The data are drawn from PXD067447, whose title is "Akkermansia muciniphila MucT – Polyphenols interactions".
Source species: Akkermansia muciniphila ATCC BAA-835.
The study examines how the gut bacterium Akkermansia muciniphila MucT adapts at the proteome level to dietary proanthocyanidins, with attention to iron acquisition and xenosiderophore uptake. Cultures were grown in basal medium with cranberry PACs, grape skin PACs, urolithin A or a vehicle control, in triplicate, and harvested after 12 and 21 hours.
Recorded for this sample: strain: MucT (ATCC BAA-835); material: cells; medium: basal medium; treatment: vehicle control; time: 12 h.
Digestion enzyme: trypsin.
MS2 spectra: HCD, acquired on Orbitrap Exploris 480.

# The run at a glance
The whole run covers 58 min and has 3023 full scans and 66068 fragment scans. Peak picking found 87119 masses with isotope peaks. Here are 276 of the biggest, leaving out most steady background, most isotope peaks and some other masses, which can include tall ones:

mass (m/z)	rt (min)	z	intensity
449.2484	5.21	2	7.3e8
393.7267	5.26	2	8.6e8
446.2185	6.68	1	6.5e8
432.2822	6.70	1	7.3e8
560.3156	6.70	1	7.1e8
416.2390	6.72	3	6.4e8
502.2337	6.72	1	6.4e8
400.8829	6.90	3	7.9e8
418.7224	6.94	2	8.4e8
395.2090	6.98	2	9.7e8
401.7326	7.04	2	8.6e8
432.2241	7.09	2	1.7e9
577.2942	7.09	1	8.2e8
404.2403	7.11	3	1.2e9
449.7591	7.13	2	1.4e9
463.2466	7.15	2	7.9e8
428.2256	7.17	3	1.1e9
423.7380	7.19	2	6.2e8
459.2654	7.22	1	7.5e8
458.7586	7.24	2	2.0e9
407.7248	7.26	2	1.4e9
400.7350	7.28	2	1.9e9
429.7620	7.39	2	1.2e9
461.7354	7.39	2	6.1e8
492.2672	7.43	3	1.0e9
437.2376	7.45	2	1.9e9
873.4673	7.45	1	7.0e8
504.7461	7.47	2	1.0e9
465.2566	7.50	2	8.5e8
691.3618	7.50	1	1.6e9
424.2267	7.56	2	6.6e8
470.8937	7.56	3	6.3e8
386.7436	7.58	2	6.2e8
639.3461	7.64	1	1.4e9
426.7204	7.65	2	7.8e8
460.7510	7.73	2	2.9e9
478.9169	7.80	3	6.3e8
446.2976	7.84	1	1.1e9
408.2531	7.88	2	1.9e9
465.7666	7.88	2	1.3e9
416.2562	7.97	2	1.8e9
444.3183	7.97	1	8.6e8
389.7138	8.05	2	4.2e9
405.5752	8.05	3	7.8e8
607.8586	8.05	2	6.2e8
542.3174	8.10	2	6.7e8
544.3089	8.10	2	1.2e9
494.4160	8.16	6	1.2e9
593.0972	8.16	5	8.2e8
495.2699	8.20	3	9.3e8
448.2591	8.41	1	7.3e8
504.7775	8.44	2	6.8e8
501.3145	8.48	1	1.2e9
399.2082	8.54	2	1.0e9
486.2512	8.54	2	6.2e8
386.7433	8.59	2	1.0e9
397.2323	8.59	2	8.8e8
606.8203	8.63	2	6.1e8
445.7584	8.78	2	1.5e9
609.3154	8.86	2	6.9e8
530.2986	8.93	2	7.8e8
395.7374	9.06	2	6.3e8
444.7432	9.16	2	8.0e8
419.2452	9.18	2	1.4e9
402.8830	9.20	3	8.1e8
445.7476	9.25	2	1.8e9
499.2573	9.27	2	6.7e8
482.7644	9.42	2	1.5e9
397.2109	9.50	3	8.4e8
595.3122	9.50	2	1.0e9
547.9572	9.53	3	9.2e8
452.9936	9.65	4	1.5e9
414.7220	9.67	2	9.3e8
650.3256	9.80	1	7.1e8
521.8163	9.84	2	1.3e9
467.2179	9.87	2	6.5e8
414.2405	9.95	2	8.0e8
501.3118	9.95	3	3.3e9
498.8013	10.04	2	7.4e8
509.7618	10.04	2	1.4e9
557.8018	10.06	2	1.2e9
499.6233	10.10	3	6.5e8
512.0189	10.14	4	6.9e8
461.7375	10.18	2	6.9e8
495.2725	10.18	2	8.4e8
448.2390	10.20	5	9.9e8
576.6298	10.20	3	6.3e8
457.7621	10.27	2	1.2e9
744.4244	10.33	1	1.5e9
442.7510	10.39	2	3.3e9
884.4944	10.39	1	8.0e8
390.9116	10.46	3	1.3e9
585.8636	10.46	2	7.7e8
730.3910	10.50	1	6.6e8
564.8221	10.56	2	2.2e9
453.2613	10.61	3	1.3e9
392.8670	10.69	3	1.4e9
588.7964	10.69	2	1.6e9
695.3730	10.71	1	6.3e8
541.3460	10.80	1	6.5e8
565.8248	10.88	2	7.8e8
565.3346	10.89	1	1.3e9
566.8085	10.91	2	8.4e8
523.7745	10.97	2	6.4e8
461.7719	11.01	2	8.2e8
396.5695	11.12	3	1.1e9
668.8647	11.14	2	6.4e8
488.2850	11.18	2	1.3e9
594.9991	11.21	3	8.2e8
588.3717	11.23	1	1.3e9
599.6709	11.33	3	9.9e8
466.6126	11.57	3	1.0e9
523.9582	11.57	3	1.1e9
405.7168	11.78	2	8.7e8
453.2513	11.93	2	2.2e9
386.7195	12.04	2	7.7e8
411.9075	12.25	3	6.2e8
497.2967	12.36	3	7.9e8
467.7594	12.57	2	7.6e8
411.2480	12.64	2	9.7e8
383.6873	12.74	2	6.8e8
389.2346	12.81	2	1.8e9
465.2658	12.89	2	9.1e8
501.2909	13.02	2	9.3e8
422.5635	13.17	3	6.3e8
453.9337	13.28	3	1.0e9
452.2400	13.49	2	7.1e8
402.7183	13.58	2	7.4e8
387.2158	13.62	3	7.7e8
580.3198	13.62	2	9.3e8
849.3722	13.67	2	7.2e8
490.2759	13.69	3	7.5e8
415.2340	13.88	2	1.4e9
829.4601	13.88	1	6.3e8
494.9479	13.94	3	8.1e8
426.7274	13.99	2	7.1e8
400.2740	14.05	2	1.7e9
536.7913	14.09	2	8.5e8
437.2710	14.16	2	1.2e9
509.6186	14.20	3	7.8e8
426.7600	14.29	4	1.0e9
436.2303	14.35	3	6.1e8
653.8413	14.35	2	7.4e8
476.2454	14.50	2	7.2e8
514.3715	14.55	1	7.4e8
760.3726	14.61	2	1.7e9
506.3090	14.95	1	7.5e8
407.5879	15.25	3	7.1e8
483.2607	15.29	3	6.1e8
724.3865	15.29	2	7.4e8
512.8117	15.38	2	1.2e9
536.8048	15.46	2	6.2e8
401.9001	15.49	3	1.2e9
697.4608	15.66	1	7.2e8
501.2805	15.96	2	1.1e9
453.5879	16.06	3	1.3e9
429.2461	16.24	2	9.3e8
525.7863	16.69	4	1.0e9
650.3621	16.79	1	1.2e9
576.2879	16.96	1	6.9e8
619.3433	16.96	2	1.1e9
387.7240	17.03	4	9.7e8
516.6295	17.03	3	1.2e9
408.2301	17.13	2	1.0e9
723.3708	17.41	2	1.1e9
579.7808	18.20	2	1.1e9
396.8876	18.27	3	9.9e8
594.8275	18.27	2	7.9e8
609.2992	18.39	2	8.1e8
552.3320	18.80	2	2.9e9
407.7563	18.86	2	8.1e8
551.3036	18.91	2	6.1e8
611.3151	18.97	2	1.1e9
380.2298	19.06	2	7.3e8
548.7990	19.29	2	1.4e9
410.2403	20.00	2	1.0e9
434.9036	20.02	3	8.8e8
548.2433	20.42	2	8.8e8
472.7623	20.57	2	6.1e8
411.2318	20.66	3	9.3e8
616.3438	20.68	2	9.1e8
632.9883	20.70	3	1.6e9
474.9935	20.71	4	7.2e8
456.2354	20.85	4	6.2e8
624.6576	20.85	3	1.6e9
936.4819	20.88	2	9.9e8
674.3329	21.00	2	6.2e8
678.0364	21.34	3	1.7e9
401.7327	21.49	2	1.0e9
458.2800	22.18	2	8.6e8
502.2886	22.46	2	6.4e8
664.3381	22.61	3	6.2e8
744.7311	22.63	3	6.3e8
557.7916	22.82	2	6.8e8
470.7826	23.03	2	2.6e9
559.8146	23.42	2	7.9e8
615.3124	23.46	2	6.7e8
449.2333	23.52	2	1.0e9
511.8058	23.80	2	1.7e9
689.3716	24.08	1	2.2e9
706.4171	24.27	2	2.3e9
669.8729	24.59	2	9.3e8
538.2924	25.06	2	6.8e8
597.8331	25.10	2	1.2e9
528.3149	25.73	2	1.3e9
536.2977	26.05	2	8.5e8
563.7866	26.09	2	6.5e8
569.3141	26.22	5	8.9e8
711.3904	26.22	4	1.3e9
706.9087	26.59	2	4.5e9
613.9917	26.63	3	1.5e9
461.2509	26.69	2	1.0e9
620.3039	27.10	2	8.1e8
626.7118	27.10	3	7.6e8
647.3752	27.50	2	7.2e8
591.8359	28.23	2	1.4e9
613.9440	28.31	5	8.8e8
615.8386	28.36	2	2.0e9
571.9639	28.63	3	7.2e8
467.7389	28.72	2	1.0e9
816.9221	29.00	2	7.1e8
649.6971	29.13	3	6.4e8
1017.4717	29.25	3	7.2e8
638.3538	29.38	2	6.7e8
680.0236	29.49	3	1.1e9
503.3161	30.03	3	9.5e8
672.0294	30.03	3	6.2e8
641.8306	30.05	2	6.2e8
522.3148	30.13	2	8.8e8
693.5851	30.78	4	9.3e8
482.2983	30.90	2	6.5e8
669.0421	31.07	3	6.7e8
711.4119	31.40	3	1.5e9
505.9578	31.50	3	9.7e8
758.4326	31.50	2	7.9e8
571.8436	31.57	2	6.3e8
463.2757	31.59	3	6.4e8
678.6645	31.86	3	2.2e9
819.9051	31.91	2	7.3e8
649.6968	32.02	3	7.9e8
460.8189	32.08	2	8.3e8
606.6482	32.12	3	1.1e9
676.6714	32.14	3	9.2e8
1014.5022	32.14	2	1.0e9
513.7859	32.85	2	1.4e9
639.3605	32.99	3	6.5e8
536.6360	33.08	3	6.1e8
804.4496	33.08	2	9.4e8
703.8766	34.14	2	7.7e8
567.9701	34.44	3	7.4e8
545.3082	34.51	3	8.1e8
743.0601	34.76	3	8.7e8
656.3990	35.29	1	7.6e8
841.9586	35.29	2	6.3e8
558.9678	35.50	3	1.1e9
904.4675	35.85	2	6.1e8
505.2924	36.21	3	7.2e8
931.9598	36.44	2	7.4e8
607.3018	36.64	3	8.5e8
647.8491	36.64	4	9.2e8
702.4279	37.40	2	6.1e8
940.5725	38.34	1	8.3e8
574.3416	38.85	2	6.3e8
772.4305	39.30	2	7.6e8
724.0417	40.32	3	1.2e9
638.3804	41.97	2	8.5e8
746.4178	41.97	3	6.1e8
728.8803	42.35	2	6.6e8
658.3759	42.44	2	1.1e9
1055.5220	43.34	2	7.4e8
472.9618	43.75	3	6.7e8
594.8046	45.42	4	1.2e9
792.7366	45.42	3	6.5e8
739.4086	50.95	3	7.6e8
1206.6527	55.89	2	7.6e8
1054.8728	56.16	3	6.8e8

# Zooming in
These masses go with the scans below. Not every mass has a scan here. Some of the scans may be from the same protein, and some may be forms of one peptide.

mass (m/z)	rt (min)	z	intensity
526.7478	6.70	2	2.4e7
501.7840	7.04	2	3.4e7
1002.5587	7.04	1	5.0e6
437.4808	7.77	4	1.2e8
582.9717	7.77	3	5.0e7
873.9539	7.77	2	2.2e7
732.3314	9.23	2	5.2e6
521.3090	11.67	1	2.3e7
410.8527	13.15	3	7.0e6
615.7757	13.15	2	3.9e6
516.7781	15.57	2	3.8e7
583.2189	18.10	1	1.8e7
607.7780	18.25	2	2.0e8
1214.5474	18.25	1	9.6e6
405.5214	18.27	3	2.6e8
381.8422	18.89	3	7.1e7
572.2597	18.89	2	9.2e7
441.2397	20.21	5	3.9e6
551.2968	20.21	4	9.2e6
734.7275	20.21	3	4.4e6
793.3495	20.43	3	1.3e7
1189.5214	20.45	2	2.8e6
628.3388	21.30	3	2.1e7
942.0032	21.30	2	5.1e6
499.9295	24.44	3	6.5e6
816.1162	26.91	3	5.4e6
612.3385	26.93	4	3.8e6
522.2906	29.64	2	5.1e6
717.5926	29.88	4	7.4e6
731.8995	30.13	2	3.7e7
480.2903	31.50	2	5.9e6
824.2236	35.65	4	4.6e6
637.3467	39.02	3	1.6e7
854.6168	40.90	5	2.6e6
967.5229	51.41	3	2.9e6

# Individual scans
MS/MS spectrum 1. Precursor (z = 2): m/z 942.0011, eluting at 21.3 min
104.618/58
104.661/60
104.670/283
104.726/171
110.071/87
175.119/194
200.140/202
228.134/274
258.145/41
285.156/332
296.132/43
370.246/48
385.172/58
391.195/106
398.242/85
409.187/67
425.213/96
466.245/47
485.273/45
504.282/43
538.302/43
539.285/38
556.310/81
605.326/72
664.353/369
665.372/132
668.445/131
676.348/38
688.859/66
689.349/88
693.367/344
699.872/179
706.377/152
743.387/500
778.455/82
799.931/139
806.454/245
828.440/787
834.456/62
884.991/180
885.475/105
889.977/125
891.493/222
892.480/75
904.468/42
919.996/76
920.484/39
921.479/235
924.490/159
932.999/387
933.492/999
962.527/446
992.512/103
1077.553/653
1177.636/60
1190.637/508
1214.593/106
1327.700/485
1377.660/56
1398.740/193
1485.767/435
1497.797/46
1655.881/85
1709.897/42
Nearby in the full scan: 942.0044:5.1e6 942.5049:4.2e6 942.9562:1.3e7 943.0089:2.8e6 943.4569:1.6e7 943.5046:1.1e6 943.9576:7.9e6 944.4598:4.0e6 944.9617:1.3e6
Ions assigned: 175.119 [y1], 391.195 [y3], 504.282 [y4], 605.326 [y5], 706.377 [y6], 891.493 [y8], 962.527 [y9], 1077.553 [y10], 539.285 [y10 2+], 1190.637 [y11], 1327.700 [y12], 664.353 [y12 2+], 1398.740 [y13], 699.872 [y13 2+], 1485.767 [y14], 743.387 [y14 2+], 799.931 [y15 2+], 1655.881 [y16], 828.440 [y16 2+], 884.991 [y17 2+], 228.134 [b2], 285.156 [b3], 398.242 [b4], 485.273 [b5], 556.310 [b6], 693.367 [b7], 806.454 [b8], 921.479 [b9], 992.512 [b10], 1177.636 [b12], 689.349 [y6-NH3], 538.302 [b6-H2O], 676.348 [b7-NH3], 200.140 [a2], 370.246 [a4], 665.372 [a7], 778.455 [a8], 932.999 [precursor-H2O 2+], 933.492 [precursor-NH3 2+], 258.145 [int(GIS)], 110.071 [H immonium]
Peptide matches:
  NIGISAHIDAGKTTLSER	secure
From: Elongation factor G (fusA, B2UMU2)

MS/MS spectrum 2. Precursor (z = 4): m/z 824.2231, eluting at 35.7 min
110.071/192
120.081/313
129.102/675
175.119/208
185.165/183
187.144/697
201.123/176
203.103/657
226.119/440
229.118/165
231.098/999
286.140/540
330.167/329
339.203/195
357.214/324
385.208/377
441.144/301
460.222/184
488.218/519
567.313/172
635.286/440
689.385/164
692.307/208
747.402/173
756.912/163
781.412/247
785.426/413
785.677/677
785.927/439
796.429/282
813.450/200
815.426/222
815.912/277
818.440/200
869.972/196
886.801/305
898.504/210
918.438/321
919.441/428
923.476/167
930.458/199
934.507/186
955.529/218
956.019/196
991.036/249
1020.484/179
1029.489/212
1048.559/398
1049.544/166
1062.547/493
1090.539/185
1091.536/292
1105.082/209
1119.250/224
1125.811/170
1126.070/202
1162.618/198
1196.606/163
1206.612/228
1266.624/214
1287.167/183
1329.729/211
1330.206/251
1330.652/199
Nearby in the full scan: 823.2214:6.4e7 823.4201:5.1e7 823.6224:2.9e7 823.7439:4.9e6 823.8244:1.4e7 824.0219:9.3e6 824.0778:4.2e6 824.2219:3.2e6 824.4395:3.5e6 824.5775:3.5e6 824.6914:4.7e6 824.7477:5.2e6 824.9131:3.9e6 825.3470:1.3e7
Ions assigned: no assignments
Peptide matches: unknown

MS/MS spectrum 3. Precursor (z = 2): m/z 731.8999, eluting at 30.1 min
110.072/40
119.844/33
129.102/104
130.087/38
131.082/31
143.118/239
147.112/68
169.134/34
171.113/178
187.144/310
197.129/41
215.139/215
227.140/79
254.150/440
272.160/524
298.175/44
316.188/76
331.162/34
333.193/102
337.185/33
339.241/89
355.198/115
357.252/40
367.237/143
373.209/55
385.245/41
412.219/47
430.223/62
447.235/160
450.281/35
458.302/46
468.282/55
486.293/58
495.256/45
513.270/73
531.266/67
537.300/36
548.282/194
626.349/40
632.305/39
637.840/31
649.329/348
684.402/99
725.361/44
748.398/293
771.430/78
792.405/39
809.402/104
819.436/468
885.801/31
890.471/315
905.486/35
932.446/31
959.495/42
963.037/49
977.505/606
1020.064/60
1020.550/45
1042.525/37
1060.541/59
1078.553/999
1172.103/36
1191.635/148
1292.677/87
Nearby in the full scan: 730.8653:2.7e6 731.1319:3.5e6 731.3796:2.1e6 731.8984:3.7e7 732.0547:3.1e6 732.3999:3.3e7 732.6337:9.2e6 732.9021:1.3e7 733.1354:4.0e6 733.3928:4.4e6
Ions assigned: 147.112 [y1], 333.193 [y2], 447.235 [y3], 548.282 [y4], 649.329 [y5], 748.398 [y6], 819.436 [y7], 890.471 [y8], 977.505 [y9], 1078.553 [y10], 1191.635 [y11], 1292.677 [y12], 171.113 [b2], 272.160 [b3], 385.245 [b4], 486.293 [b5], 129.102 [y1-H2O], 130.087 [y1-NH3], 632.305 [y5-NH3], 959.495 [y9-H2O], 1060.541 [y10-H2O], 637.840 [y12-H2O 2+], 254.150 [b3-H2O], 367.237 [b4-H2O], 468.282 [b5-H2O], 626.349 [b7-H2O], 143.118 [a2], 357.252 [a4], 187.144 [int(IT-CO)], 197.129 [int(IT-H2O)], 215.139 [int(IT)], 298.175 [int(TIT-H2O)], 316.188 [int(TIT)], 331.162 [int(TSAA)], 373.209 [int(ITSA)]
Peptide matches:
  GITITSAAVTTNWK	secure
From: Elongation factor G (fusA, B2UMU2)

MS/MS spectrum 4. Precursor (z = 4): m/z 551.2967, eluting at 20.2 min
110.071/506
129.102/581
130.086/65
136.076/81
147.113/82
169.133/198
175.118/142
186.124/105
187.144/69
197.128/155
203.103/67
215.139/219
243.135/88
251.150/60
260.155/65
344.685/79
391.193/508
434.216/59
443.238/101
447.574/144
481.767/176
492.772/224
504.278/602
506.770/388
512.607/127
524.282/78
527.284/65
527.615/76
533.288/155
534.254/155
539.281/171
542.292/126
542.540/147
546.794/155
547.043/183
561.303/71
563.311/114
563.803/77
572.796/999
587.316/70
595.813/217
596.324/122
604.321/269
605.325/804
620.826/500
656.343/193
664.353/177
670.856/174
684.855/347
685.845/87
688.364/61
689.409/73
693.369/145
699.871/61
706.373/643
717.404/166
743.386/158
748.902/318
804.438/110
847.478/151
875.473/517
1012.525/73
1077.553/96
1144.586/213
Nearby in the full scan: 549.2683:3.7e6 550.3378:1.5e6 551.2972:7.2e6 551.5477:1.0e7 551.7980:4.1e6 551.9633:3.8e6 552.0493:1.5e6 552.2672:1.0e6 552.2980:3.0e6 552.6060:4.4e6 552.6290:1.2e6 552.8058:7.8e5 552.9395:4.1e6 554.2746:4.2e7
Against scan 1, this peptide measures about 319.17 Da heavier. The peaks in common include scan 1's y4, y5, y6, y10, y10 2+, y12 2+, y13 2+ and y14 2+. Moved by the same mass: scan 1's b3 to 604.321 (b5 here), b4 to 717.404 (b6 here), b5 to 804.438 (b7 here), b6 to 875.473 (b8 here), b7 to 1012.525 (b9 here).
Ions assigned: 175.118 [y1], 391.193 [y3], 504.278 [y4], 605.325 [y5], 706.373 [y6], 481.767 [y9 2+], 1077.553 [y10], 539.281 [y10 2+], 664.353 [y12 2+], 443.238 [y12 3+], 699.871 [y13 2+], 743.386 [y14 2+], 434.216 [b3], 604.321 [b5], 717.404 [b6], 804.438 [b7], 875.473 [b8], 1012.525 [b9], 506.770 [b9 2+], 563.311 [b10 2+], 620.826 [b11 2+], 656.343 [b12 2+], 684.855 [b13 2+], 748.902 [b14 2+], 533.288 [b15 3+], 587.316 [y5-H2O], 688.364 [y6-H2O], 344.685 [y6-H2O 2+], 689.409 [a6], 847.478 [a8], 546.794 [precursor-H2O 4+], 547.043 [precursor-NH3 4+], 186.124 [int(GK)], 187.144 [int(TL-CO)], 197.128 [int(TL-H2O)], 203.103 [int(TT)], 215.139 [int(TL)], 251.150 [int(HI)], 110.071 [H immonium], 136.076 [Y immonium]
Peptide matches:
  YRNIGISAHIDAGKTTLSER	secure
From: Elongation factor G (fusA, B2UMU2)

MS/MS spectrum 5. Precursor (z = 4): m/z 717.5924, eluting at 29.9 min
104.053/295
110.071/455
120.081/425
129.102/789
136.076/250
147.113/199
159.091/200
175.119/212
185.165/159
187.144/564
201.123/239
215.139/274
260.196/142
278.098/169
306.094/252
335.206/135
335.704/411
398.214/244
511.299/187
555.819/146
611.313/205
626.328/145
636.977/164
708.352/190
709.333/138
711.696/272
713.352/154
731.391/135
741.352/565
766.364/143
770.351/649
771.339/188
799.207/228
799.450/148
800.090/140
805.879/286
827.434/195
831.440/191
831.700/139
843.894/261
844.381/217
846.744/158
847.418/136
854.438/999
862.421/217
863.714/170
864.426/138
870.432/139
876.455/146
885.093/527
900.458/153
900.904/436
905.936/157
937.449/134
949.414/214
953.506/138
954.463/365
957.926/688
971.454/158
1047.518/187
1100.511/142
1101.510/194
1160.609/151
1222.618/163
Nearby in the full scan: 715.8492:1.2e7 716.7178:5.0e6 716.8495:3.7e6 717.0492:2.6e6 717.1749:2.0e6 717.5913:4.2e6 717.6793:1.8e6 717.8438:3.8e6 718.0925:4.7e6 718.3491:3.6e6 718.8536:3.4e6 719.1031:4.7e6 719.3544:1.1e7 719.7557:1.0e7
Ions assigned: 147.113 [y1], 398.214 [y3], 511.299 [y4], 626.328 [y5], 741.352 [y6], 854.438 [y7], 953.506 [y8], 306.094 [b2], 770.351 [b13 2+], 843.894 [b14 2+], 900.904 [b15 2+], 957.926 [b16 2+], 129.102 [y1-H2O], 713.352 [y12-NH3 2+], 905.936 [y16-NH3 2+], 949.414 [b16-NH3 2+], 278.098 [a2], 104.053 [M immonium], 110.071 [H immonium], 120.081 [F immonium]
Peptide matches:
  MC(+71.04)FVNKMDRTGANFNNVLDDIHNK	uncertain
From: Elongation factor G (fusA, B2UMU2), if the peptide is right

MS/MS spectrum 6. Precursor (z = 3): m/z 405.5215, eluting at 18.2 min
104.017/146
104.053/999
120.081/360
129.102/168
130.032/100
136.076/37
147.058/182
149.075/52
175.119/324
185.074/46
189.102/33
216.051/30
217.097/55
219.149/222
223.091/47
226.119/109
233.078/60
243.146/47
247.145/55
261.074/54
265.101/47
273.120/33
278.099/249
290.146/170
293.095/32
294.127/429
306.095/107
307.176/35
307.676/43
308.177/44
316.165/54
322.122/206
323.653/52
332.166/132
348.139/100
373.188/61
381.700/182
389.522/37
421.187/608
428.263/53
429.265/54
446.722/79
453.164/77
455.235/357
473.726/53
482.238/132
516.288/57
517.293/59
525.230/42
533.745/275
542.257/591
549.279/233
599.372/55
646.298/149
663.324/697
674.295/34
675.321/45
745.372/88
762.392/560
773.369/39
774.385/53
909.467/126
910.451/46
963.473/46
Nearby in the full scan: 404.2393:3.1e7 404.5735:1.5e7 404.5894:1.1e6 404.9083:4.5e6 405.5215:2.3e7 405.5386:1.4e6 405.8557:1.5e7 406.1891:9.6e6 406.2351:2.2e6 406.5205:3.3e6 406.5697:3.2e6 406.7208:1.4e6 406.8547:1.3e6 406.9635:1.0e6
Ions assigned: 175.119 [y1], 290.146 [y2], 421.187 [y3], 549.279 [y4], 663.324 [y5], 332.166 [y5 2+], 762.392 [y6], 381.700 [y6 2+], 909.467 [y7], 455.235 [y7 2+], 542.257 [y8 2+], 306.095 [b2], 453.164 [b3], 273.120 [y2-NH3], 646.298 [y5-NH3], 323.653 [y5-NH3 2+], 745.372 [y6-NH3], 373.188 [y6-NH3 2+], 446.722 [y7-NH3 2+], 533.745 [y8-NH3 2+], 278.099 [a2], 219.149 [int(FV-CO)], 243.146 [int(NK)], 247.145 [int(FV)], 294.127 [int(C(+71.04)F-CO)], 322.122 [int(C(+71.04)F)], 104.053 [M immonium], 120.081 [F immonium]
Peptide matches:
  MC(+71.04)FVNKMDR	probable
From: Elongation factor G (fusA, B2UMU2)

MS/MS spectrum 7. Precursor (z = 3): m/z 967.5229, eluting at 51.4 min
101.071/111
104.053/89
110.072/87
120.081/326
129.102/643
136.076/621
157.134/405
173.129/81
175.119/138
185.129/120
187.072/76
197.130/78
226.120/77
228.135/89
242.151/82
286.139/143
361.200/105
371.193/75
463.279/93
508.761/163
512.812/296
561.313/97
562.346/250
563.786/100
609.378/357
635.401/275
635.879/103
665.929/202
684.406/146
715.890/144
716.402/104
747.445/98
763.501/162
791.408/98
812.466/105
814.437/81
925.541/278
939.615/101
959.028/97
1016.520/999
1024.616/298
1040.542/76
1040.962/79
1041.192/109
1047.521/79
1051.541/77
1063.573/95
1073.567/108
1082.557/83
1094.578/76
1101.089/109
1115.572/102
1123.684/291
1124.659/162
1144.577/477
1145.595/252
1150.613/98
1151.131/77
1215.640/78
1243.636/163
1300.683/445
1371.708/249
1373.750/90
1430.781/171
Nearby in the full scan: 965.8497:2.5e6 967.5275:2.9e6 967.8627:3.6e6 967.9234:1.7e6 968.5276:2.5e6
Ions assigned: 175.119 [y1], 361.200 [y2], 561.313 [y4], 791.408 [y6], 1016.520 [y8], 508.761 [y8 2+], 1144.577 [y9], 1243.636 [y10], 1300.683 [y11], 1371.708 [y12], 684.406 [b6], 812.466 [b8], 925.541 [b9], 463.279 [b9 2+], 1024.616 [b10], 512.812 [b10 2+], 1123.684 [b11], 562.346 [b11 2+], 635.879 [b12 2+], 1373.750 [b13], 1430.781 [b14], 715.890 [b14 2+], 563.786 [y9-H2O 2+], 173.129 [a2], 157.134 [int(AI-CO)], 185.129 [int(AI)], 226.120 [int(QP)], 228.135 [int(VQ)], 242.151 [int(GAI)], 286.139 [int(LDG)], 101.071 [Q immonium], 120.081 [F immonium]
Peptide matches:
  SLRVLDGAIVVFCGVAGVQPQTETVWR	secure
From: Elongation factor G (fusA, B2UMU2)

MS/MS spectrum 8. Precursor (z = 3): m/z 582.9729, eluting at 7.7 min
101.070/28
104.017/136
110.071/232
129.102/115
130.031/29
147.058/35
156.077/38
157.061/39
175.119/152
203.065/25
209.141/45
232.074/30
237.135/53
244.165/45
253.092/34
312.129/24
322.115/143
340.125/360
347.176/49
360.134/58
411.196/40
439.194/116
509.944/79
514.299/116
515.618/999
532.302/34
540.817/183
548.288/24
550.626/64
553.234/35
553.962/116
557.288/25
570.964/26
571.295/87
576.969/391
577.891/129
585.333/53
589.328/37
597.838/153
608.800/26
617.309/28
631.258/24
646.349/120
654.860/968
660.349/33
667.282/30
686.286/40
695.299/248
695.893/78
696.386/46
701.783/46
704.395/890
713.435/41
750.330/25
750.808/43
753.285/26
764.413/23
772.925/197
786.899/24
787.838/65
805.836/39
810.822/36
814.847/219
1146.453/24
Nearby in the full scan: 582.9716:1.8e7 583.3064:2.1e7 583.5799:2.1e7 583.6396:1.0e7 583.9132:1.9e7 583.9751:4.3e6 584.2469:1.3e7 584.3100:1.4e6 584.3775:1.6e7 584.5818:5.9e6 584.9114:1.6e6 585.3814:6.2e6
Ions assigned: 175.119 [y1], 514.299 [y4], 585.333 [y5], 713.435 [y6], 540.817 [y9 2+], 597.838 [y10 2+], 654.860 [y11 2+], 704.395 [y12 2+], 772.925 [y13 2+], 515.618 [y13 3+], 553.962 [y14 3+], 203.065 [b2], 340.125 [b3], 439.194 [b4], 553.234 [b5], 667.282 [b6], 617.309 [b11 2+], 786.899 [b14 2+], 532.302 [y9-NH3 2+], 589.328 [y10-NH3 2+], 646.349 [y11-NH3 2+], 764.413 [y13-NH3 2+], 322.115 [b3-H2O], 608.800 [b11-NH3 2+], 312.129 [a3], 411.196 [a4], 576.969 [precursor-H2O 3+], 209.141 [int(HV-CO)], 237.135 [int(HV)], 253.092 [int(DH)], 110.071 [H immonium]
Peptide matches:
  SDHVNNPNRKAPLER	secure
From: Elongation factor G (fusA, B2UMU2)

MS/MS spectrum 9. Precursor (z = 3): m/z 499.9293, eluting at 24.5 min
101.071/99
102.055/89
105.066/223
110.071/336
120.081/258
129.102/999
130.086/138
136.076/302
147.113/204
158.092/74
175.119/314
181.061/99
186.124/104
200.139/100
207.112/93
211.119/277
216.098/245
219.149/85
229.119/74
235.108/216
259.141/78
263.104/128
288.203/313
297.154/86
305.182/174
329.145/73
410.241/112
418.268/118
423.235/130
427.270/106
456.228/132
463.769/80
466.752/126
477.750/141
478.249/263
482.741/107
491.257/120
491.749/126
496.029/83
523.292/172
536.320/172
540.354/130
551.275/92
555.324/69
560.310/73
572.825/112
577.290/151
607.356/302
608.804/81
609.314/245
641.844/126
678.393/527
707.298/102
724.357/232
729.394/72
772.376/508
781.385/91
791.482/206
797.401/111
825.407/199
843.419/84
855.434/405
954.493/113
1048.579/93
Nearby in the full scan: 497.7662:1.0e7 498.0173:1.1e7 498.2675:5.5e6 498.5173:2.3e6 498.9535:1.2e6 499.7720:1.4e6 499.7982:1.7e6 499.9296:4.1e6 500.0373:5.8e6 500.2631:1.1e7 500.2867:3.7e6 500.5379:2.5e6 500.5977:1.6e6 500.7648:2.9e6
Ions assigned: 147.113 [y1], 536.320 [y5], 607.356 [y6], 678.393 [y7], 791.482 [y8], 1048.579 [y10], 560.310 [y11 2+], 641.844 [y12 2+], 216.098 [b2], 707.298 [b6], 129.102 [y1-H2O], 130.086 [y1-NH3], 329.145 [int(AEQ)], 101.071 [Q immonium], 102.055 [E immonium], 120.081 [F immonium], 136.076 [Y immonium]
Peptide matches:
  SQYAEQIAAGFGKK	secure
From: Adenosylcobinamide kinase (CXT95_03420, A0AAX0WLC5)
Further peaks fit a co-eluting peptide: KANIIKIDFVGNEHISAK, 4+, precursor 500.04. Ions: 200.139 [b2], 305.182 [y3], 418.268 [y4], 427.270 [b4], 540.354 [b5], 555.324 [y5], 855.434 [y8]

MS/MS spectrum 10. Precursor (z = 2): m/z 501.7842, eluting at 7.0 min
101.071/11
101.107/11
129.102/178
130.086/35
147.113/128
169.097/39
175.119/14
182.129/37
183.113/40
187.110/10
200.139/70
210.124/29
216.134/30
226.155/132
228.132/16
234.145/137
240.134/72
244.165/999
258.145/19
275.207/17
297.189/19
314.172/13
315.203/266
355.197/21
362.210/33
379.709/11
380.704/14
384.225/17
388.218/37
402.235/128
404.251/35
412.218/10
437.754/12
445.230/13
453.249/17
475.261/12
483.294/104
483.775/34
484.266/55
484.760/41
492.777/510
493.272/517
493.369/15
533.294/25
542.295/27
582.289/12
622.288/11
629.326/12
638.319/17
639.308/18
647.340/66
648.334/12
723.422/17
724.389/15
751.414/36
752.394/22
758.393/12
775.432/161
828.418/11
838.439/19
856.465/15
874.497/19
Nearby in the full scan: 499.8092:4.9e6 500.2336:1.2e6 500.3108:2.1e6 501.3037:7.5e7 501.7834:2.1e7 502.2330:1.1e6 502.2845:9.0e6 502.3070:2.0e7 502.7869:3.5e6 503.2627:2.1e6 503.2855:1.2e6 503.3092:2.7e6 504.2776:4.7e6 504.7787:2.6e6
Ions assigned: 147.113 [y1], 234.145 [y2], 404.251 [y4], 533.294 [y5], 647.340 [y6], 775.432 [y7], 388.218 [y7 2+], 874.497 [y8], 437.754 [y8 2+], 228.132 [b2], 129.102 [y1-H2O], 130.086 [y1-NH3], 216.134 [y2-H2O], 258.145 [y5-H2O 2+], 629.326 [y6-H2O], 379.709 [y7-NH3 2+], 210.124 [b2-H2O], 453.249 [b4-NH3], 582.289 [b5-NH3], 638.319 [b6-H2O], 639.308 [b6-NH3], 751.414 [b7-H2O], 752.394 [b7-NH3], 838.439 [b8-H2O], 101.071 [a1], 200.139 [a2], 492.777 [precursor-H2O 2+], 493.272 [precursor-NH3 2+], 101.107 [K immonium]
Peptide matches:
  QVKNEGISK	secure
From: Elongation factor G (fusA, B2UMU2)

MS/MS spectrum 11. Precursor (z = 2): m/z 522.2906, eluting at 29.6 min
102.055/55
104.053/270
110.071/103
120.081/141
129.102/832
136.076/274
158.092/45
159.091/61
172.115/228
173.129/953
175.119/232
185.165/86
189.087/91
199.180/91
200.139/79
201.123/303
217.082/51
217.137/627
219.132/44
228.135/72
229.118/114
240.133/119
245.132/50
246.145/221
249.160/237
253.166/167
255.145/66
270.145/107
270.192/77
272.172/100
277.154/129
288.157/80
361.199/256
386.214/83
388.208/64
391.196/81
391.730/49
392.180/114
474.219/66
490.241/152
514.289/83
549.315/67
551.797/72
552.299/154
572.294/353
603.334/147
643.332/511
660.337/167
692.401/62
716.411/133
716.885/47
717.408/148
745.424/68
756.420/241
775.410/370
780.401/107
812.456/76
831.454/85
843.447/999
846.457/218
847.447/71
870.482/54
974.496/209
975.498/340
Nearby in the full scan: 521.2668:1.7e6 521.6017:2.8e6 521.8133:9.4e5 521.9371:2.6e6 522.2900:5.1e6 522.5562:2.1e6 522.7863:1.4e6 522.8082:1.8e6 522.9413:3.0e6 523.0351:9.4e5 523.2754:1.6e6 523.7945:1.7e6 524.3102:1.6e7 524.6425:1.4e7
Ions assigned: 175.119 [y1], 272.172 [y2], 386.214 [y3], 572.294 [y4], 643.332 [y5], 756.420 [y6], 843.447 [y7], 201.123 [b2], 288.157 [b3], 158.092 [y1-NH3], 255.145 [y2-NH3], 270.145 [b3-H2O], 173.129 [a2], 159.091 [W immonium]
Peptide matches:
  SISLAWNPR	probable
From: Transcriptional regulator, LysR family (Amuc_0910, B2UQK7)

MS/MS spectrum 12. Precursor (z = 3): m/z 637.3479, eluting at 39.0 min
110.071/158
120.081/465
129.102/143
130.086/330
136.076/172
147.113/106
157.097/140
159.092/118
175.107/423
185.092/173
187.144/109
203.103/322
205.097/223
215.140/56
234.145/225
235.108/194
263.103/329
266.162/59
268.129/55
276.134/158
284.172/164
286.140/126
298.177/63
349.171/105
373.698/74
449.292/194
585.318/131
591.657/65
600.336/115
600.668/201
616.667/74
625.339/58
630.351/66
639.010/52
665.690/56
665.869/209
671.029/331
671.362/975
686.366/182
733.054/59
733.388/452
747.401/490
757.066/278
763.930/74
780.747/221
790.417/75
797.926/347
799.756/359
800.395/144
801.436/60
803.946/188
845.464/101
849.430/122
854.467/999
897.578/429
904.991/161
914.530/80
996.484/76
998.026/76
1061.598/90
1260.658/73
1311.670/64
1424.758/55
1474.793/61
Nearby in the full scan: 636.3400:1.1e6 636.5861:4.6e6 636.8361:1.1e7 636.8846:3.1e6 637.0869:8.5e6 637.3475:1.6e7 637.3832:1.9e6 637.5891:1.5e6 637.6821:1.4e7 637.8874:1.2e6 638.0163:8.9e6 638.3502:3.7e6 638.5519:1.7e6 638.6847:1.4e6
Ions assigned: 147.113 [y1], 284.172 [y2], 585.318 [y5], 686.366 [y6], 849.430 [y7], 797.926 [y13 2+], 854.467 [y14 2+], 904.991 [y15 2+], 203.103 [b2], 914.530 [b8], 1061.598 [b9], 129.102 [y1-H2O], 130.086 [y1-NH3], 266.162 [y2-H2O], 845.464 [y14-H2O 2+], 185.092 [b2-H2O], 298.177 [b3-H2O], 175.107 [a2], 110.071 [H immonium], 120.081 [F immonium], 136.076 [Y immonium]
Peptide matches:
  TTLSERILFYTGMIHK	secure
From: Elongation factor G (fusA, B2UMU2)

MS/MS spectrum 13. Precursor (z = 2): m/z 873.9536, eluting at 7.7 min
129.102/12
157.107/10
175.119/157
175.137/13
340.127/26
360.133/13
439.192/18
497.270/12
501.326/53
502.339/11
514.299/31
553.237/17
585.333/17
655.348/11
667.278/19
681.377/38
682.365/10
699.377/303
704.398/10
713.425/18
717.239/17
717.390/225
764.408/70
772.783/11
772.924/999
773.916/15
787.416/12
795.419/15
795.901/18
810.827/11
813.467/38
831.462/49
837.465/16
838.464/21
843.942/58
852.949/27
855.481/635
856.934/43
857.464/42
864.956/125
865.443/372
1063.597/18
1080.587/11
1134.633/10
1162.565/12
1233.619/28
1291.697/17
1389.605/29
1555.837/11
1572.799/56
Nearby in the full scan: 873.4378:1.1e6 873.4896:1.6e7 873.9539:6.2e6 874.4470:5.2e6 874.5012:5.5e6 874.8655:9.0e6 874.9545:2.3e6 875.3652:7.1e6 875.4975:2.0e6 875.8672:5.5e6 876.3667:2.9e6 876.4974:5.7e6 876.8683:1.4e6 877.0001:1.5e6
The same neutral mass as scan 8, at another charge and at about the same time. Shared peaks include that scan's b5, b6, y1, y4, y5, y6, y12 2+ and y13 2+.
Ions assigned: 175.119 [y1], 514.299 [y4], 585.333 [y5], 713.425 [y6], 704.398 [y12 2+], 772.924 [y13 2+], 340.127 [b3], 439.192 [b4], 553.237 [b5], 667.278 [b6], 1162.565 [b10], 1233.619 [b11], 1572.799 [b14], 157.107 [y1-H2O], 497.270 [y4-NH3], 1063.597 [y9-NH3], 1291.697 [y11-NH3], 764.408 [y13-NH3 2+], 864.956 [precursor-H2O 2+], 865.443 [precursor-NH3 2+]
Peptide matches:
  SDHVNNPNRKAPLER	secure
From: Elongation factor G (fusA, B2UMU2)

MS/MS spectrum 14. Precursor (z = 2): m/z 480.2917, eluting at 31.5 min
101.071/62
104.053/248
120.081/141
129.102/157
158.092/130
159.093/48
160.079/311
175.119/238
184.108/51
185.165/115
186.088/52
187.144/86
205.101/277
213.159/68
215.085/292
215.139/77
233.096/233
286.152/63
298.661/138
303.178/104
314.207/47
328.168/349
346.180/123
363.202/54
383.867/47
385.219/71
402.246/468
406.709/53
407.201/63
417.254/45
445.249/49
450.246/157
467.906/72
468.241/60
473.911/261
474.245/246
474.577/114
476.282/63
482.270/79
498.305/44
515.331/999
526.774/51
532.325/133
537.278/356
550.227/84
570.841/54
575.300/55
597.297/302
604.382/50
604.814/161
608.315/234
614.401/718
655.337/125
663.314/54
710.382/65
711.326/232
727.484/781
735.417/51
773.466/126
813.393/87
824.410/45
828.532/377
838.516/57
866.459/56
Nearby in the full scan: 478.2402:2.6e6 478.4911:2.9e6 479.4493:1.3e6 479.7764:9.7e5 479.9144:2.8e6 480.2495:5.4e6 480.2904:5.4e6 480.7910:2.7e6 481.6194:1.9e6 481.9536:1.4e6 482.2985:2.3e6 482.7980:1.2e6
Ions assigned: 175.119 [y1], 402.246 [y4], 515.331 [y5], 614.401 [y6], 727.484 [y7], 828.532 [y8], 233.096 [b2], 346.180 [b3], 445.249 [b4], 158.092 [y1-NH3], 385.219 [y4-NH3], 498.305 [y5-NH3], 215.085 [b2-H2O], 328.168 [b3-H2O], 205.101 [a2], 417.254 [a4], 185.165 [int(LV-CO)], 187.144 [int(TL-CO)], 213.159 [int(LV)], 215.139 [int(TL)], 314.207 [int(TLV)], 104.053 [M immonium]
Peptide matches:
  MTLVLGGIR	secure
From: Adenosylcobinamide kinase (CXT95_03420, A0AAX0WLC5)
Further peaks fit a co-eluting peptide: QTLRDLCASFQR, 3+, precursor 479.91. Ions: 303.178 [y2], 450.246 [y3], 537.278 [y4], 608.315 [y5], 711.326 [y6], 824.410 [y7]

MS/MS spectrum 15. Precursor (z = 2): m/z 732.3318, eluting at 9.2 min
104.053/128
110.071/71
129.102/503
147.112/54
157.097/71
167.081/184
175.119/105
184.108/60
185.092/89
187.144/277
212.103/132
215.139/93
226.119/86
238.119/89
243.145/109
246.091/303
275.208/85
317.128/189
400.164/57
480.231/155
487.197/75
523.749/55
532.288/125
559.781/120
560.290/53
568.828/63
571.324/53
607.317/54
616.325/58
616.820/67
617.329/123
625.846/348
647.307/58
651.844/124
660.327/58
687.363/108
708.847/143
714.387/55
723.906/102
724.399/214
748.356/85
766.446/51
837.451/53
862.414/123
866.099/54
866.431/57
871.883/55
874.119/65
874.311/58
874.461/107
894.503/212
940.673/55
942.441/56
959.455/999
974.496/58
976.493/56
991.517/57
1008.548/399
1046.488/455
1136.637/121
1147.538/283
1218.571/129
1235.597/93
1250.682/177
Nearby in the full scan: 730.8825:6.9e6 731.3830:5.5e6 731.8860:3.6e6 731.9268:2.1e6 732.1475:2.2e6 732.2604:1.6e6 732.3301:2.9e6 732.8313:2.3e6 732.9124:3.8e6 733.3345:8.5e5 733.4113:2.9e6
Ions assigned: 175.119 [y1], 532.288 [y5], 647.307 [y6], 748.356 [y7], 959.455 [y9], 480.231 [y9 2+], 1046.488 [y10], 523.749 [y10 2+], 1147.538 [y11], 1218.571 [y12], 246.091 [b2], 317.128 [b3], 400.164 [b4-H2O], 487.197 [b5-H2O], 104.053 [M immonium]
Peptide matches:
  MNATSPNTDANTAR	secure
From: Adenosylcobinamide kinase (CXT95_03420, A0AAX0WLC5)
Further peaks fit a co-eluting peptide: TINKNGAYNTLKK, 2+, precursor 732.91. Ions: 147.112 [y1], 215.139 [b2], 275.208 [y2], 571.324 [b5], 766.446 [y6], 894.503 [y8], 1008.548 [y9], 1136.637 [y10], 1250.682 [y11]

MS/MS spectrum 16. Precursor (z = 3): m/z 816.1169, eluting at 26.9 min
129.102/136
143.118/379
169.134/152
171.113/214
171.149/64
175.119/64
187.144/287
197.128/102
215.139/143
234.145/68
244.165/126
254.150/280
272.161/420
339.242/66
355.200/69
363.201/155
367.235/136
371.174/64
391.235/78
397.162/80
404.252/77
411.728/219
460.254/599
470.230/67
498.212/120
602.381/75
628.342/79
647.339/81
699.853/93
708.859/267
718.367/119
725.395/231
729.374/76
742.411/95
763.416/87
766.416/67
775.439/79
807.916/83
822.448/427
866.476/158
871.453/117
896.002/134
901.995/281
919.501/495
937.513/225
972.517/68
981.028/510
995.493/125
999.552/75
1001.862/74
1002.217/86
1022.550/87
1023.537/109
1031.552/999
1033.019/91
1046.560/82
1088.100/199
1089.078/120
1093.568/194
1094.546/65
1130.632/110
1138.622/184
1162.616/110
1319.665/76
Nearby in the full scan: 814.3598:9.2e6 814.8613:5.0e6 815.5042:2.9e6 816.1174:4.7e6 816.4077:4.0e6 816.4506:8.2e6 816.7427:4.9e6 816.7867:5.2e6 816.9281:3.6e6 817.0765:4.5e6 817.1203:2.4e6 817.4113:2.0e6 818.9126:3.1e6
Compared with scan 10, this peptide measures about 1443.78 Da heavier. The peaks in common include that scan's y2, y4, y6 and y7.
Ions assigned: 234.145 [y2], 404.252 [y4], 647.339 [y6], 775.439 [y7], 766.416 [y13 2+], 866.476 [y15 2+], 901.995 [y16 2+], 937.513 [y17 2+], 981.028 [y18 2+], 1031.552 [y19 2+], 1088.100 [y20 2+], 1138.622 [y21 2+], 171.113 [b2], 272.161 [b3], 129.102 [y1-H2O], 972.517 [y18-NH3 2+], 1022.550 [y19-H2O 2+], 254.150 [b3-H2O], 367.235 [b4-H2O], 143.118 [a2], 244.165 [a3], 187.144 [int(IT-CO)], 197.128 [int(IT-H2O)], 215.139 [int(IT)]
Peptide matches:
  GITITSAAVTTNWKQVKNEGISK	secure
From: Elongation factor G (fusA, B2UMU2)
Further peaks fit a co-eluting peptide: VVGYITPDDAPPSDTPPPPEVQR, 3+, precursor 816.41. Ions: 175.119 [y1], 628.342 [y5], 725.395 [y6], 822.448 [y7], 919.501 [y8], 1319.665 [y12]

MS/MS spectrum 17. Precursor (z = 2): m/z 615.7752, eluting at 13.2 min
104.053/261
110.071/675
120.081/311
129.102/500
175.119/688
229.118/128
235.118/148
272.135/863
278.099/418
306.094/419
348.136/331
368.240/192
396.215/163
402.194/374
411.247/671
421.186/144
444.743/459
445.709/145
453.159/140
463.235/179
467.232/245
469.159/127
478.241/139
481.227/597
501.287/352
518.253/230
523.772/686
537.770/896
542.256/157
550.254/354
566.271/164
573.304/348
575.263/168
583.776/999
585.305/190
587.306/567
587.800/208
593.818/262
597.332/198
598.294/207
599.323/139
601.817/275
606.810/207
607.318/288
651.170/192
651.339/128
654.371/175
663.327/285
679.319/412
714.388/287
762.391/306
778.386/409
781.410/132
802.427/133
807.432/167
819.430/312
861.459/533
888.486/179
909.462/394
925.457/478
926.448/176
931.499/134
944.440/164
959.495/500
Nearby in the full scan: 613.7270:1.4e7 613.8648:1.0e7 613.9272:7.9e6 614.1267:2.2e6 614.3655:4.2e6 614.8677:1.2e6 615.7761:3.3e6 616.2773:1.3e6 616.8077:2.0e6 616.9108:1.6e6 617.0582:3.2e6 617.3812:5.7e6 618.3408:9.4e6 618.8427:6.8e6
Against scan 6, the neutral mass is about 15.99 Da heavier. Recurring here: scan 6's b2, b3 and y1. Shifted by that mass, divided by the ion's charge: that scan's y5 to 679.319, y6 to 778.386, y7 to 925.457, y7 2+ to 463.235, y8 2+ to 550.254.
Ions assigned: 175.119 [y1], 679.319 [y5], 778.386 [y6], 925.457 [y7], 463.235 [y7 2+], 550.254 [y8 2+], 306.094 [b2], 453.159 [b3], 272.135 [y2-H2O], 714.388 [y6-CH4SO], 861.459 [y7-CH4SO], 518.253 [y8-CH4SO 2+], 278.099 [a2], 583.776 [precursor-CH4SO 2+], 104.053 [M immonium], 120.081 [F immonium]
Peptide matches:
  MC(+71.04)FVNKM(+15.99)DR	probable
From: Elongation factor G (fusA, B2UMU2)

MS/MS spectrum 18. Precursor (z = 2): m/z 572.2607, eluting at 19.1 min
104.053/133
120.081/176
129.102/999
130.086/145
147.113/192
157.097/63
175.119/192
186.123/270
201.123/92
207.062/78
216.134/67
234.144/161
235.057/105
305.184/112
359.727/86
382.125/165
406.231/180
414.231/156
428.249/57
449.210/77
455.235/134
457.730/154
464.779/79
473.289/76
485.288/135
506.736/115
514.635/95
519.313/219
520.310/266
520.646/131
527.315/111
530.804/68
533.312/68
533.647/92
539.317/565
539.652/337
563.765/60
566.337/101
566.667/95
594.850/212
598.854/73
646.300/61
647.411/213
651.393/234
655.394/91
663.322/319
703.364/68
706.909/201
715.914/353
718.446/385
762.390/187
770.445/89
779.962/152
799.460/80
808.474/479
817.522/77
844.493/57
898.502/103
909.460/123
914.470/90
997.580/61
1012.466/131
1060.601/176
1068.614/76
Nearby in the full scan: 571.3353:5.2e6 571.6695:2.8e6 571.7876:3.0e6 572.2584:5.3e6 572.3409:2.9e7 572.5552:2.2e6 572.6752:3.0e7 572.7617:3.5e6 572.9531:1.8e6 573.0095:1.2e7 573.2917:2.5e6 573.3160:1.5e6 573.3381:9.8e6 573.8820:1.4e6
Against scan 6, the neutral mass is about 71.04 Da lighter. Recurring here: scan 6's y1, y5, y6, y7 and y7 2+. Shifted by that mass, divided by the ion's charge: scan 6's b2 to 235.057, b3 to 382.125, y8 2+ to 506.736.
Ions assigned: 175.119 [y1], 663.322 [y5], 762.390 [y6], 909.460 [y7], 455.235 [y7 2+], 1012.466 [y8], 506.736 [y8 2+], 235.057 [b2], 382.125 [b3], 646.300 [y5-NH3], 207.062 [a2], 104.053 [M immonium], 120.081 [F immonium]
Peptide matches:
  MCFVNKMDR	secure
From: Elongation factor G (fusA, B2UMU2)
Further peaks fit a co-eluting peptide: VGKELKDQVAKLTASK, 3+, precursor 572.34. Ions: 147.113 [y1], 157.097 [b2], 234.144 [y2], 305.184 [y3], 406.231 [y4], 414.231 [b4], 519.313 [y5], 527.315 [b5], 647.411 [y6], 718.446 [y7], 770.445 [b7], 898.502 [b8], 1060.601 [y10]

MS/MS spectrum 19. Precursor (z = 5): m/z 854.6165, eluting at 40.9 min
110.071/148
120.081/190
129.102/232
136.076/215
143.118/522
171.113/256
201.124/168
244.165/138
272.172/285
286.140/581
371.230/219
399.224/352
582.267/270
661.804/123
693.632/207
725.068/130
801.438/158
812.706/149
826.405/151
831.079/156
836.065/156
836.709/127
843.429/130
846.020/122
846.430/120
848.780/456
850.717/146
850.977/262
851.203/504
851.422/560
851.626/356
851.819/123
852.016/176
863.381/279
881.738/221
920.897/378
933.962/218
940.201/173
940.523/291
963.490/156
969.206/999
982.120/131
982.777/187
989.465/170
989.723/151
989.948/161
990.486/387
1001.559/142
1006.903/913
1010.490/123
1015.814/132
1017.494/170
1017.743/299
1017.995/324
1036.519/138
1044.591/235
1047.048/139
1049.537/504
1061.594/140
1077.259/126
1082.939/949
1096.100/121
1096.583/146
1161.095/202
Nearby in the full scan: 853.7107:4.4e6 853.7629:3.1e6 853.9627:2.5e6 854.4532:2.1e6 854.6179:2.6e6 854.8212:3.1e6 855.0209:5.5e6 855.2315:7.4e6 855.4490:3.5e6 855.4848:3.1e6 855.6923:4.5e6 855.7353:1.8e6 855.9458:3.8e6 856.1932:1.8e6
Ions assigned: 582.267 [y8 2+], 863.381 [y14 2+], 920.897 [y15 2+], 693.632 [y17 3+], 881.738 [y22 3+], 982.120 [y25 3+], 1015.814 [y26 3+], 801.438 [b7], 1061.594 [b9], 1096.100 [b19 2+], 848.780 [b22 3+], 1044.591 [b9-NH3], 851.203 [precursor-NH3 5+], 110.071 [H immonium], 120.081 [F immonium], 136.076 [Y immonium]
Peptide matches:
  TTLSERILFYTGMIHKIGETHDGSTTTDWMEQERER	probable
From: Elongation factor G (fusA, B2UMU2)

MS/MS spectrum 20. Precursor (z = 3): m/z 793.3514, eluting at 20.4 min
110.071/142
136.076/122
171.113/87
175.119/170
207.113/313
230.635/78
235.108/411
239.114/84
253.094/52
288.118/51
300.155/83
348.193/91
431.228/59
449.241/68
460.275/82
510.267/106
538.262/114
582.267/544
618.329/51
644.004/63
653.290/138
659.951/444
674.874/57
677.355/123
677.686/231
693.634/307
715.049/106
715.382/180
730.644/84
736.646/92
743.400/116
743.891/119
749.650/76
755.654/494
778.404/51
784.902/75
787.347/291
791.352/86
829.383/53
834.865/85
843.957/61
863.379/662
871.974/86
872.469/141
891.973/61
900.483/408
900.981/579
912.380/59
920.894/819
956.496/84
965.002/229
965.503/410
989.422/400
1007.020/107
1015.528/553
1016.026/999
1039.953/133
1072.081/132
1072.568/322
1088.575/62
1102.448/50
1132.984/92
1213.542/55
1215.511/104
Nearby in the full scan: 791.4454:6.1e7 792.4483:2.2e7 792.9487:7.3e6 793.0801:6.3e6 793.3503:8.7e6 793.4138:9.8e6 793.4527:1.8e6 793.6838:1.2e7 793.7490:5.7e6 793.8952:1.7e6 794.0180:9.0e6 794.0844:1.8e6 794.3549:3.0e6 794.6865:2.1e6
Relative to scan 19, this peptide measures about 1891.01 Da lighter. Recurring here: that scan's y8 2+, y14 2+, y15 2+ and y17 3+.
Ions assigned: 175.119 [y1], 230.635 [y3 2+], 582.267 [y8 2+], 791.352 [y12 2+], 834.865 [y13 2+], 863.379 [y14 2+], 920.894 [y15 2+], 989.422 [y16 2+], 1039.953 [y17 2+], 693.634 [y17 3+], 736.646 [y18 3+], 1132.984 [y19 2+], 755.654 [y19 3+], 171.113 [b2], 300.155 [b3], 538.262 [b5], 653.290 [b6], 1215.511 [b12], 829.383 [y6-NH3], 912.380 [y15-NH3 2+], 510.267 [a5], 787.347 [precursor-H2O 3+], 288.118 [int(GET)], 110.071 [H immonium]
Peptide matches:
  IGETHDGSTTTDWMEQERER	secure
From: Elongation factor G (fusA, B2UMU2)

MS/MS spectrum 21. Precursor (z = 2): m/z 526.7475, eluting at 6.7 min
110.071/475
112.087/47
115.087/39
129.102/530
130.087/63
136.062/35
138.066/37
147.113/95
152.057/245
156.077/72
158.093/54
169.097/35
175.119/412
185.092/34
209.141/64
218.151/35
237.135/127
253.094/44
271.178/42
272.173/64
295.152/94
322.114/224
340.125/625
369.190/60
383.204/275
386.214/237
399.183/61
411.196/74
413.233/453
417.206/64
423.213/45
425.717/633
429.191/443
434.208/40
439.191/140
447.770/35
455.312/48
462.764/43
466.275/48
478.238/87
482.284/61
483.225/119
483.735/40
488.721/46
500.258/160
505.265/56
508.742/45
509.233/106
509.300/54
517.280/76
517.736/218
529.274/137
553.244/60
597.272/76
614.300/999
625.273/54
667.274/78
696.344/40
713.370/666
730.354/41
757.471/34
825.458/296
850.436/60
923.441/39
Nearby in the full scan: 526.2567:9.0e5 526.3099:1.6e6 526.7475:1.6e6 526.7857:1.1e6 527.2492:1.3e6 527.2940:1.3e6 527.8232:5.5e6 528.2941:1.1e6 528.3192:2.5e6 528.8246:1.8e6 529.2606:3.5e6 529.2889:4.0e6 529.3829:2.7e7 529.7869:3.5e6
Compared with scan 13, the neutral mass is about 694.41 Da lighter. The peaks in common include that scan's b3, b4, b6 and y1. Moved by the same mass, divided by the ion's charge: that scan's y13 2+ to 425.717 (y7 2+ here).
Ions assigned: 175.119 [y1], 386.214 [y3], 500.258 [y4], 614.300 [y5], 713.370 [y6], 850.436 [y7], 425.717 [y7 2+], 483.225 [y8 2+], 340.125 [b3], 439.191 [b4], 667.274 [b6], 158.093 [y1-NH3], 369.190 [y3-NH3], 597.272 [y5-NH3], 696.344 [y6-NH3], 417.206 [y7-NH3 2+], 322.114 [b3-H2O], 411.196 [a4], 517.736 [precursor-H2O 2+], 209.141 [int(HV-CO)], 237.135 [int(HV)], 253.094 [int(DH)], 110.071 [H immonium], 112.087 [R-NH3 immonium]
Peptide matches:
  SDHVNNPNR	secure
From: Elongation factor G (fusA, B2UMU2)

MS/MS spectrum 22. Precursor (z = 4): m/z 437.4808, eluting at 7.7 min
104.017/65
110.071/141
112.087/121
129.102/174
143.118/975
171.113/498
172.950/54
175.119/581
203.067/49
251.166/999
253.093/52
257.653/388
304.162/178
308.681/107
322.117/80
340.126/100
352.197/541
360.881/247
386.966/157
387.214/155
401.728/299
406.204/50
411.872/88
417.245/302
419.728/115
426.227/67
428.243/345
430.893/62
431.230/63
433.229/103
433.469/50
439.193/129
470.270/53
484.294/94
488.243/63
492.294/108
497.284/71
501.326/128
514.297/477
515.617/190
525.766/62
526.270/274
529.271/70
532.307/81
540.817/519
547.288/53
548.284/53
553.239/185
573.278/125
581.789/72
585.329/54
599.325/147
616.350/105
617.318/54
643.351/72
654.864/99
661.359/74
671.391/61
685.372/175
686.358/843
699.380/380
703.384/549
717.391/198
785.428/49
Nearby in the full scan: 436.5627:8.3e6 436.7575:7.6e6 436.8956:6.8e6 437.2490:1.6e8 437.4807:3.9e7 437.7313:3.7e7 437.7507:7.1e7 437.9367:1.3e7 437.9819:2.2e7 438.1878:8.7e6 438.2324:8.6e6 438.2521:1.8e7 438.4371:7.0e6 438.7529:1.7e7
Same neutral mass as scan 13, at another charge and at about the same time. The peaks in common include that scan's b3, b4, b5, y1, y4 and y5.
Ions assigned: 175.119 [y1], 304.162 [y2], 417.245 [y3], 514.297 [y4], 257.653 [y4 2+], 585.329 [y5], 492.294 [y8 2+], 540.817 [y9 2+], 360.881 [y9 3+], 654.864 [y11 2+], 515.617 [y13 3+], 386.966 [y13 4+], 203.067 [b2], 340.126 [b3], 439.193 [b4], 553.239 [b5], 581.789 [b10 2+], 411.872 [b11 3+], 532.307 [y9-NH3 2+], 322.117 [b3-H2O], 573.278 [b10-NH3 2+], 433.229 [precursor-NH3 4+], 110.071 [H immonium], 112.087 [R-NH3 immonium], 387.214 [y13 4+ 13C]
Peptide matches:
  SDHVNNPNRKAPLER	secure
From: Elongation factor G (fusA, B2UMU2)

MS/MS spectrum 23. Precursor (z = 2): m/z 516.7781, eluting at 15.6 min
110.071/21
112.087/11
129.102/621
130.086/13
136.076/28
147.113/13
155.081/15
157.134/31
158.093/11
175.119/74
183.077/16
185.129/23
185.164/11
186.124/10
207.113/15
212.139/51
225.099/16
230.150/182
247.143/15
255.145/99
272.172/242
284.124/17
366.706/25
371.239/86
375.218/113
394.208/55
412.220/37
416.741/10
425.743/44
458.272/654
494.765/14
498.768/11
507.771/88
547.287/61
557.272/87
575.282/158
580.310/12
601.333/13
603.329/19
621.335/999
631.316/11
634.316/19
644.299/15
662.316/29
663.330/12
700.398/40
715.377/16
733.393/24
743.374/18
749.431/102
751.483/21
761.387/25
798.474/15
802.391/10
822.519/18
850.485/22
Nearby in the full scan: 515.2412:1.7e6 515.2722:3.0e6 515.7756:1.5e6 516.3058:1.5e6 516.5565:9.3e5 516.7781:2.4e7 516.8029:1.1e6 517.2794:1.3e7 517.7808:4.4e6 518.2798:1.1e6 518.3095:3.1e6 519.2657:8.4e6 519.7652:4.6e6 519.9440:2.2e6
Ions assigned: 175.119 [y1], 272.172 [y2], 371.239 [y3], 458.272 [y4], 621.335 [y5], 749.431 [y6], 375.218 [y6 2+], 850.485 [y7], 425.743 [y7 2+], 183.077 [b2], 284.124 [b3], 412.220 [b4], 575.282 [b5], 662.316 [b6], 761.387 [b7], 158.093 [y1-NH3], 255.145 [y2-NH3], 603.329 [y5-H2O], 366.706 [y6-NH3 2+], 416.741 [y7-H2O 2+], 394.208 [b4-H2O], 557.272 [b5-H2O], 644.299 [b6-H2O], 743.374 [b7-H2O], 155.081 [a2], 547.287 [a5], 634.316 [a6], 507.771 [precursor-H2O 2+], 212.139 [int(TK-H2O)], 230.150 [int(TK)], 112.087 [R-NH3 immonium], 136.076 [Y immonium]
Peptide matches:
  (-17.03)-QATKYSVPR	secure
From: Elongation factor G (fusA, B2UMU2)

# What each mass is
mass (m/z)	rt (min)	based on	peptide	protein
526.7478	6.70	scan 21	SDHVNNPNR	fusA
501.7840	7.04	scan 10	QVKNEGISK	fusA
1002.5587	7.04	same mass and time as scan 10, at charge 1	QVKNEGISK	fusA
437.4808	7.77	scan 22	SDHVNNPNRKAPLER	fusA
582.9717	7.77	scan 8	SDHVNNPNRKAPLER	fusA
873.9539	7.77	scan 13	SDHVNNPNRKAPLER	fusA
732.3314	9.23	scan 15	MNATSPNTDANTAR	Adenosylcobinamide kinase (A0AAX0WLC5)
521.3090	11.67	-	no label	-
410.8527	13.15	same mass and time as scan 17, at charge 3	MC(+71.04)FVNKM(+15.99)DR	fusA
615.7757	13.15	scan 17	MC(+71.04)FVNKM(+15.99)DR	fusA
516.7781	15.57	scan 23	(-17.03)-QATKYSVPR	fusA
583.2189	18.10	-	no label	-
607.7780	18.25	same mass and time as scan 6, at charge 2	MC(+71.04)FVNKMDR	fusA
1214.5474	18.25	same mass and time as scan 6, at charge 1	MC(+71.04)FVNKMDR	fusA
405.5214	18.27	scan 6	MC(+71.04)FVNKMDR	fusA
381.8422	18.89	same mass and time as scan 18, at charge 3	MCFVNKMDR	fusA
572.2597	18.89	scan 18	MCFVNKMDR	fusA
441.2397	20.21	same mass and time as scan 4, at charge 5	YRNIGISAHIDAGKTTLSER	fusA
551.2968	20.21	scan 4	YRNIGISAHIDAGKTTLSER	fusA
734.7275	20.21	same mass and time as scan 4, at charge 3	YRNIGISAHIDAGKTTLSER	fusA
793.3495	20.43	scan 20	IGETHDGSTTTDWMEQERER	fusA
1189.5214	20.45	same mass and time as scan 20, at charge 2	IGETHDGSTTTDWMEQERER	fusA
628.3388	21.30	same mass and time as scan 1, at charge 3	NIGISAHIDAGKTTLSER	fusA
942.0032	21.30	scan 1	NIGISAHIDAGKTTLSER	fusA
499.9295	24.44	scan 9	SQYAEQIAAGFGKK	Adenosylcobinamide kinase (A0AAX0WLC5)
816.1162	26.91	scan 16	GITITSAAVTTNWKQVKNEGISK	fusA
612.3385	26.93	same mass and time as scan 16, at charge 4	GITITSAAVTTNWKQVKNEGISK	fusA
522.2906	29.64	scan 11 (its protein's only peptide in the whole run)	SISLAWNPR	Transcriptional regulator, LysR family (B2UQK7) (rests on one peptide)
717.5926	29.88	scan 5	MC(+71.04)FVNKMDRTGANFNNVLDDIHNK (only a guess)	fusA, if the peptide is right
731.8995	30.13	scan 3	GITITSAAVTTNWK	fusA
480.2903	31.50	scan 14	MTLVLGGIR	Adenosylcobinamide kinase (A0AAX0WLC5)
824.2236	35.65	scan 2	no label	-
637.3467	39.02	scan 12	TTLSERILFYTGMIHK	fusA
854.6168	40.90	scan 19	TTLSERILFYTGMIHKIGETHDGSTTTDWMEQERER	fusA
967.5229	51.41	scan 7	SLRVLDGAIVVFCGVAGVQPQTETVWR	fusA

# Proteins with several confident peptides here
- Scans 1, 3, 4, 6, 7, 8, 10, 12, 13, 16, 17, 18, 19, 20, 21, 22 and 23: 13 peptides of Elongation factor G (fusA, B2UMU2). These scans cover residues 2-89 and 116-160 of its 715 residues. Scan 5 may belong here too.
- Scans 9, 14 and 15: 3 peptides of Adenosylcobinamide kinase (CXT95_03420, A0AAX0WLC5). These scans cover residues 1-23 and 27-40 of its 196 residues.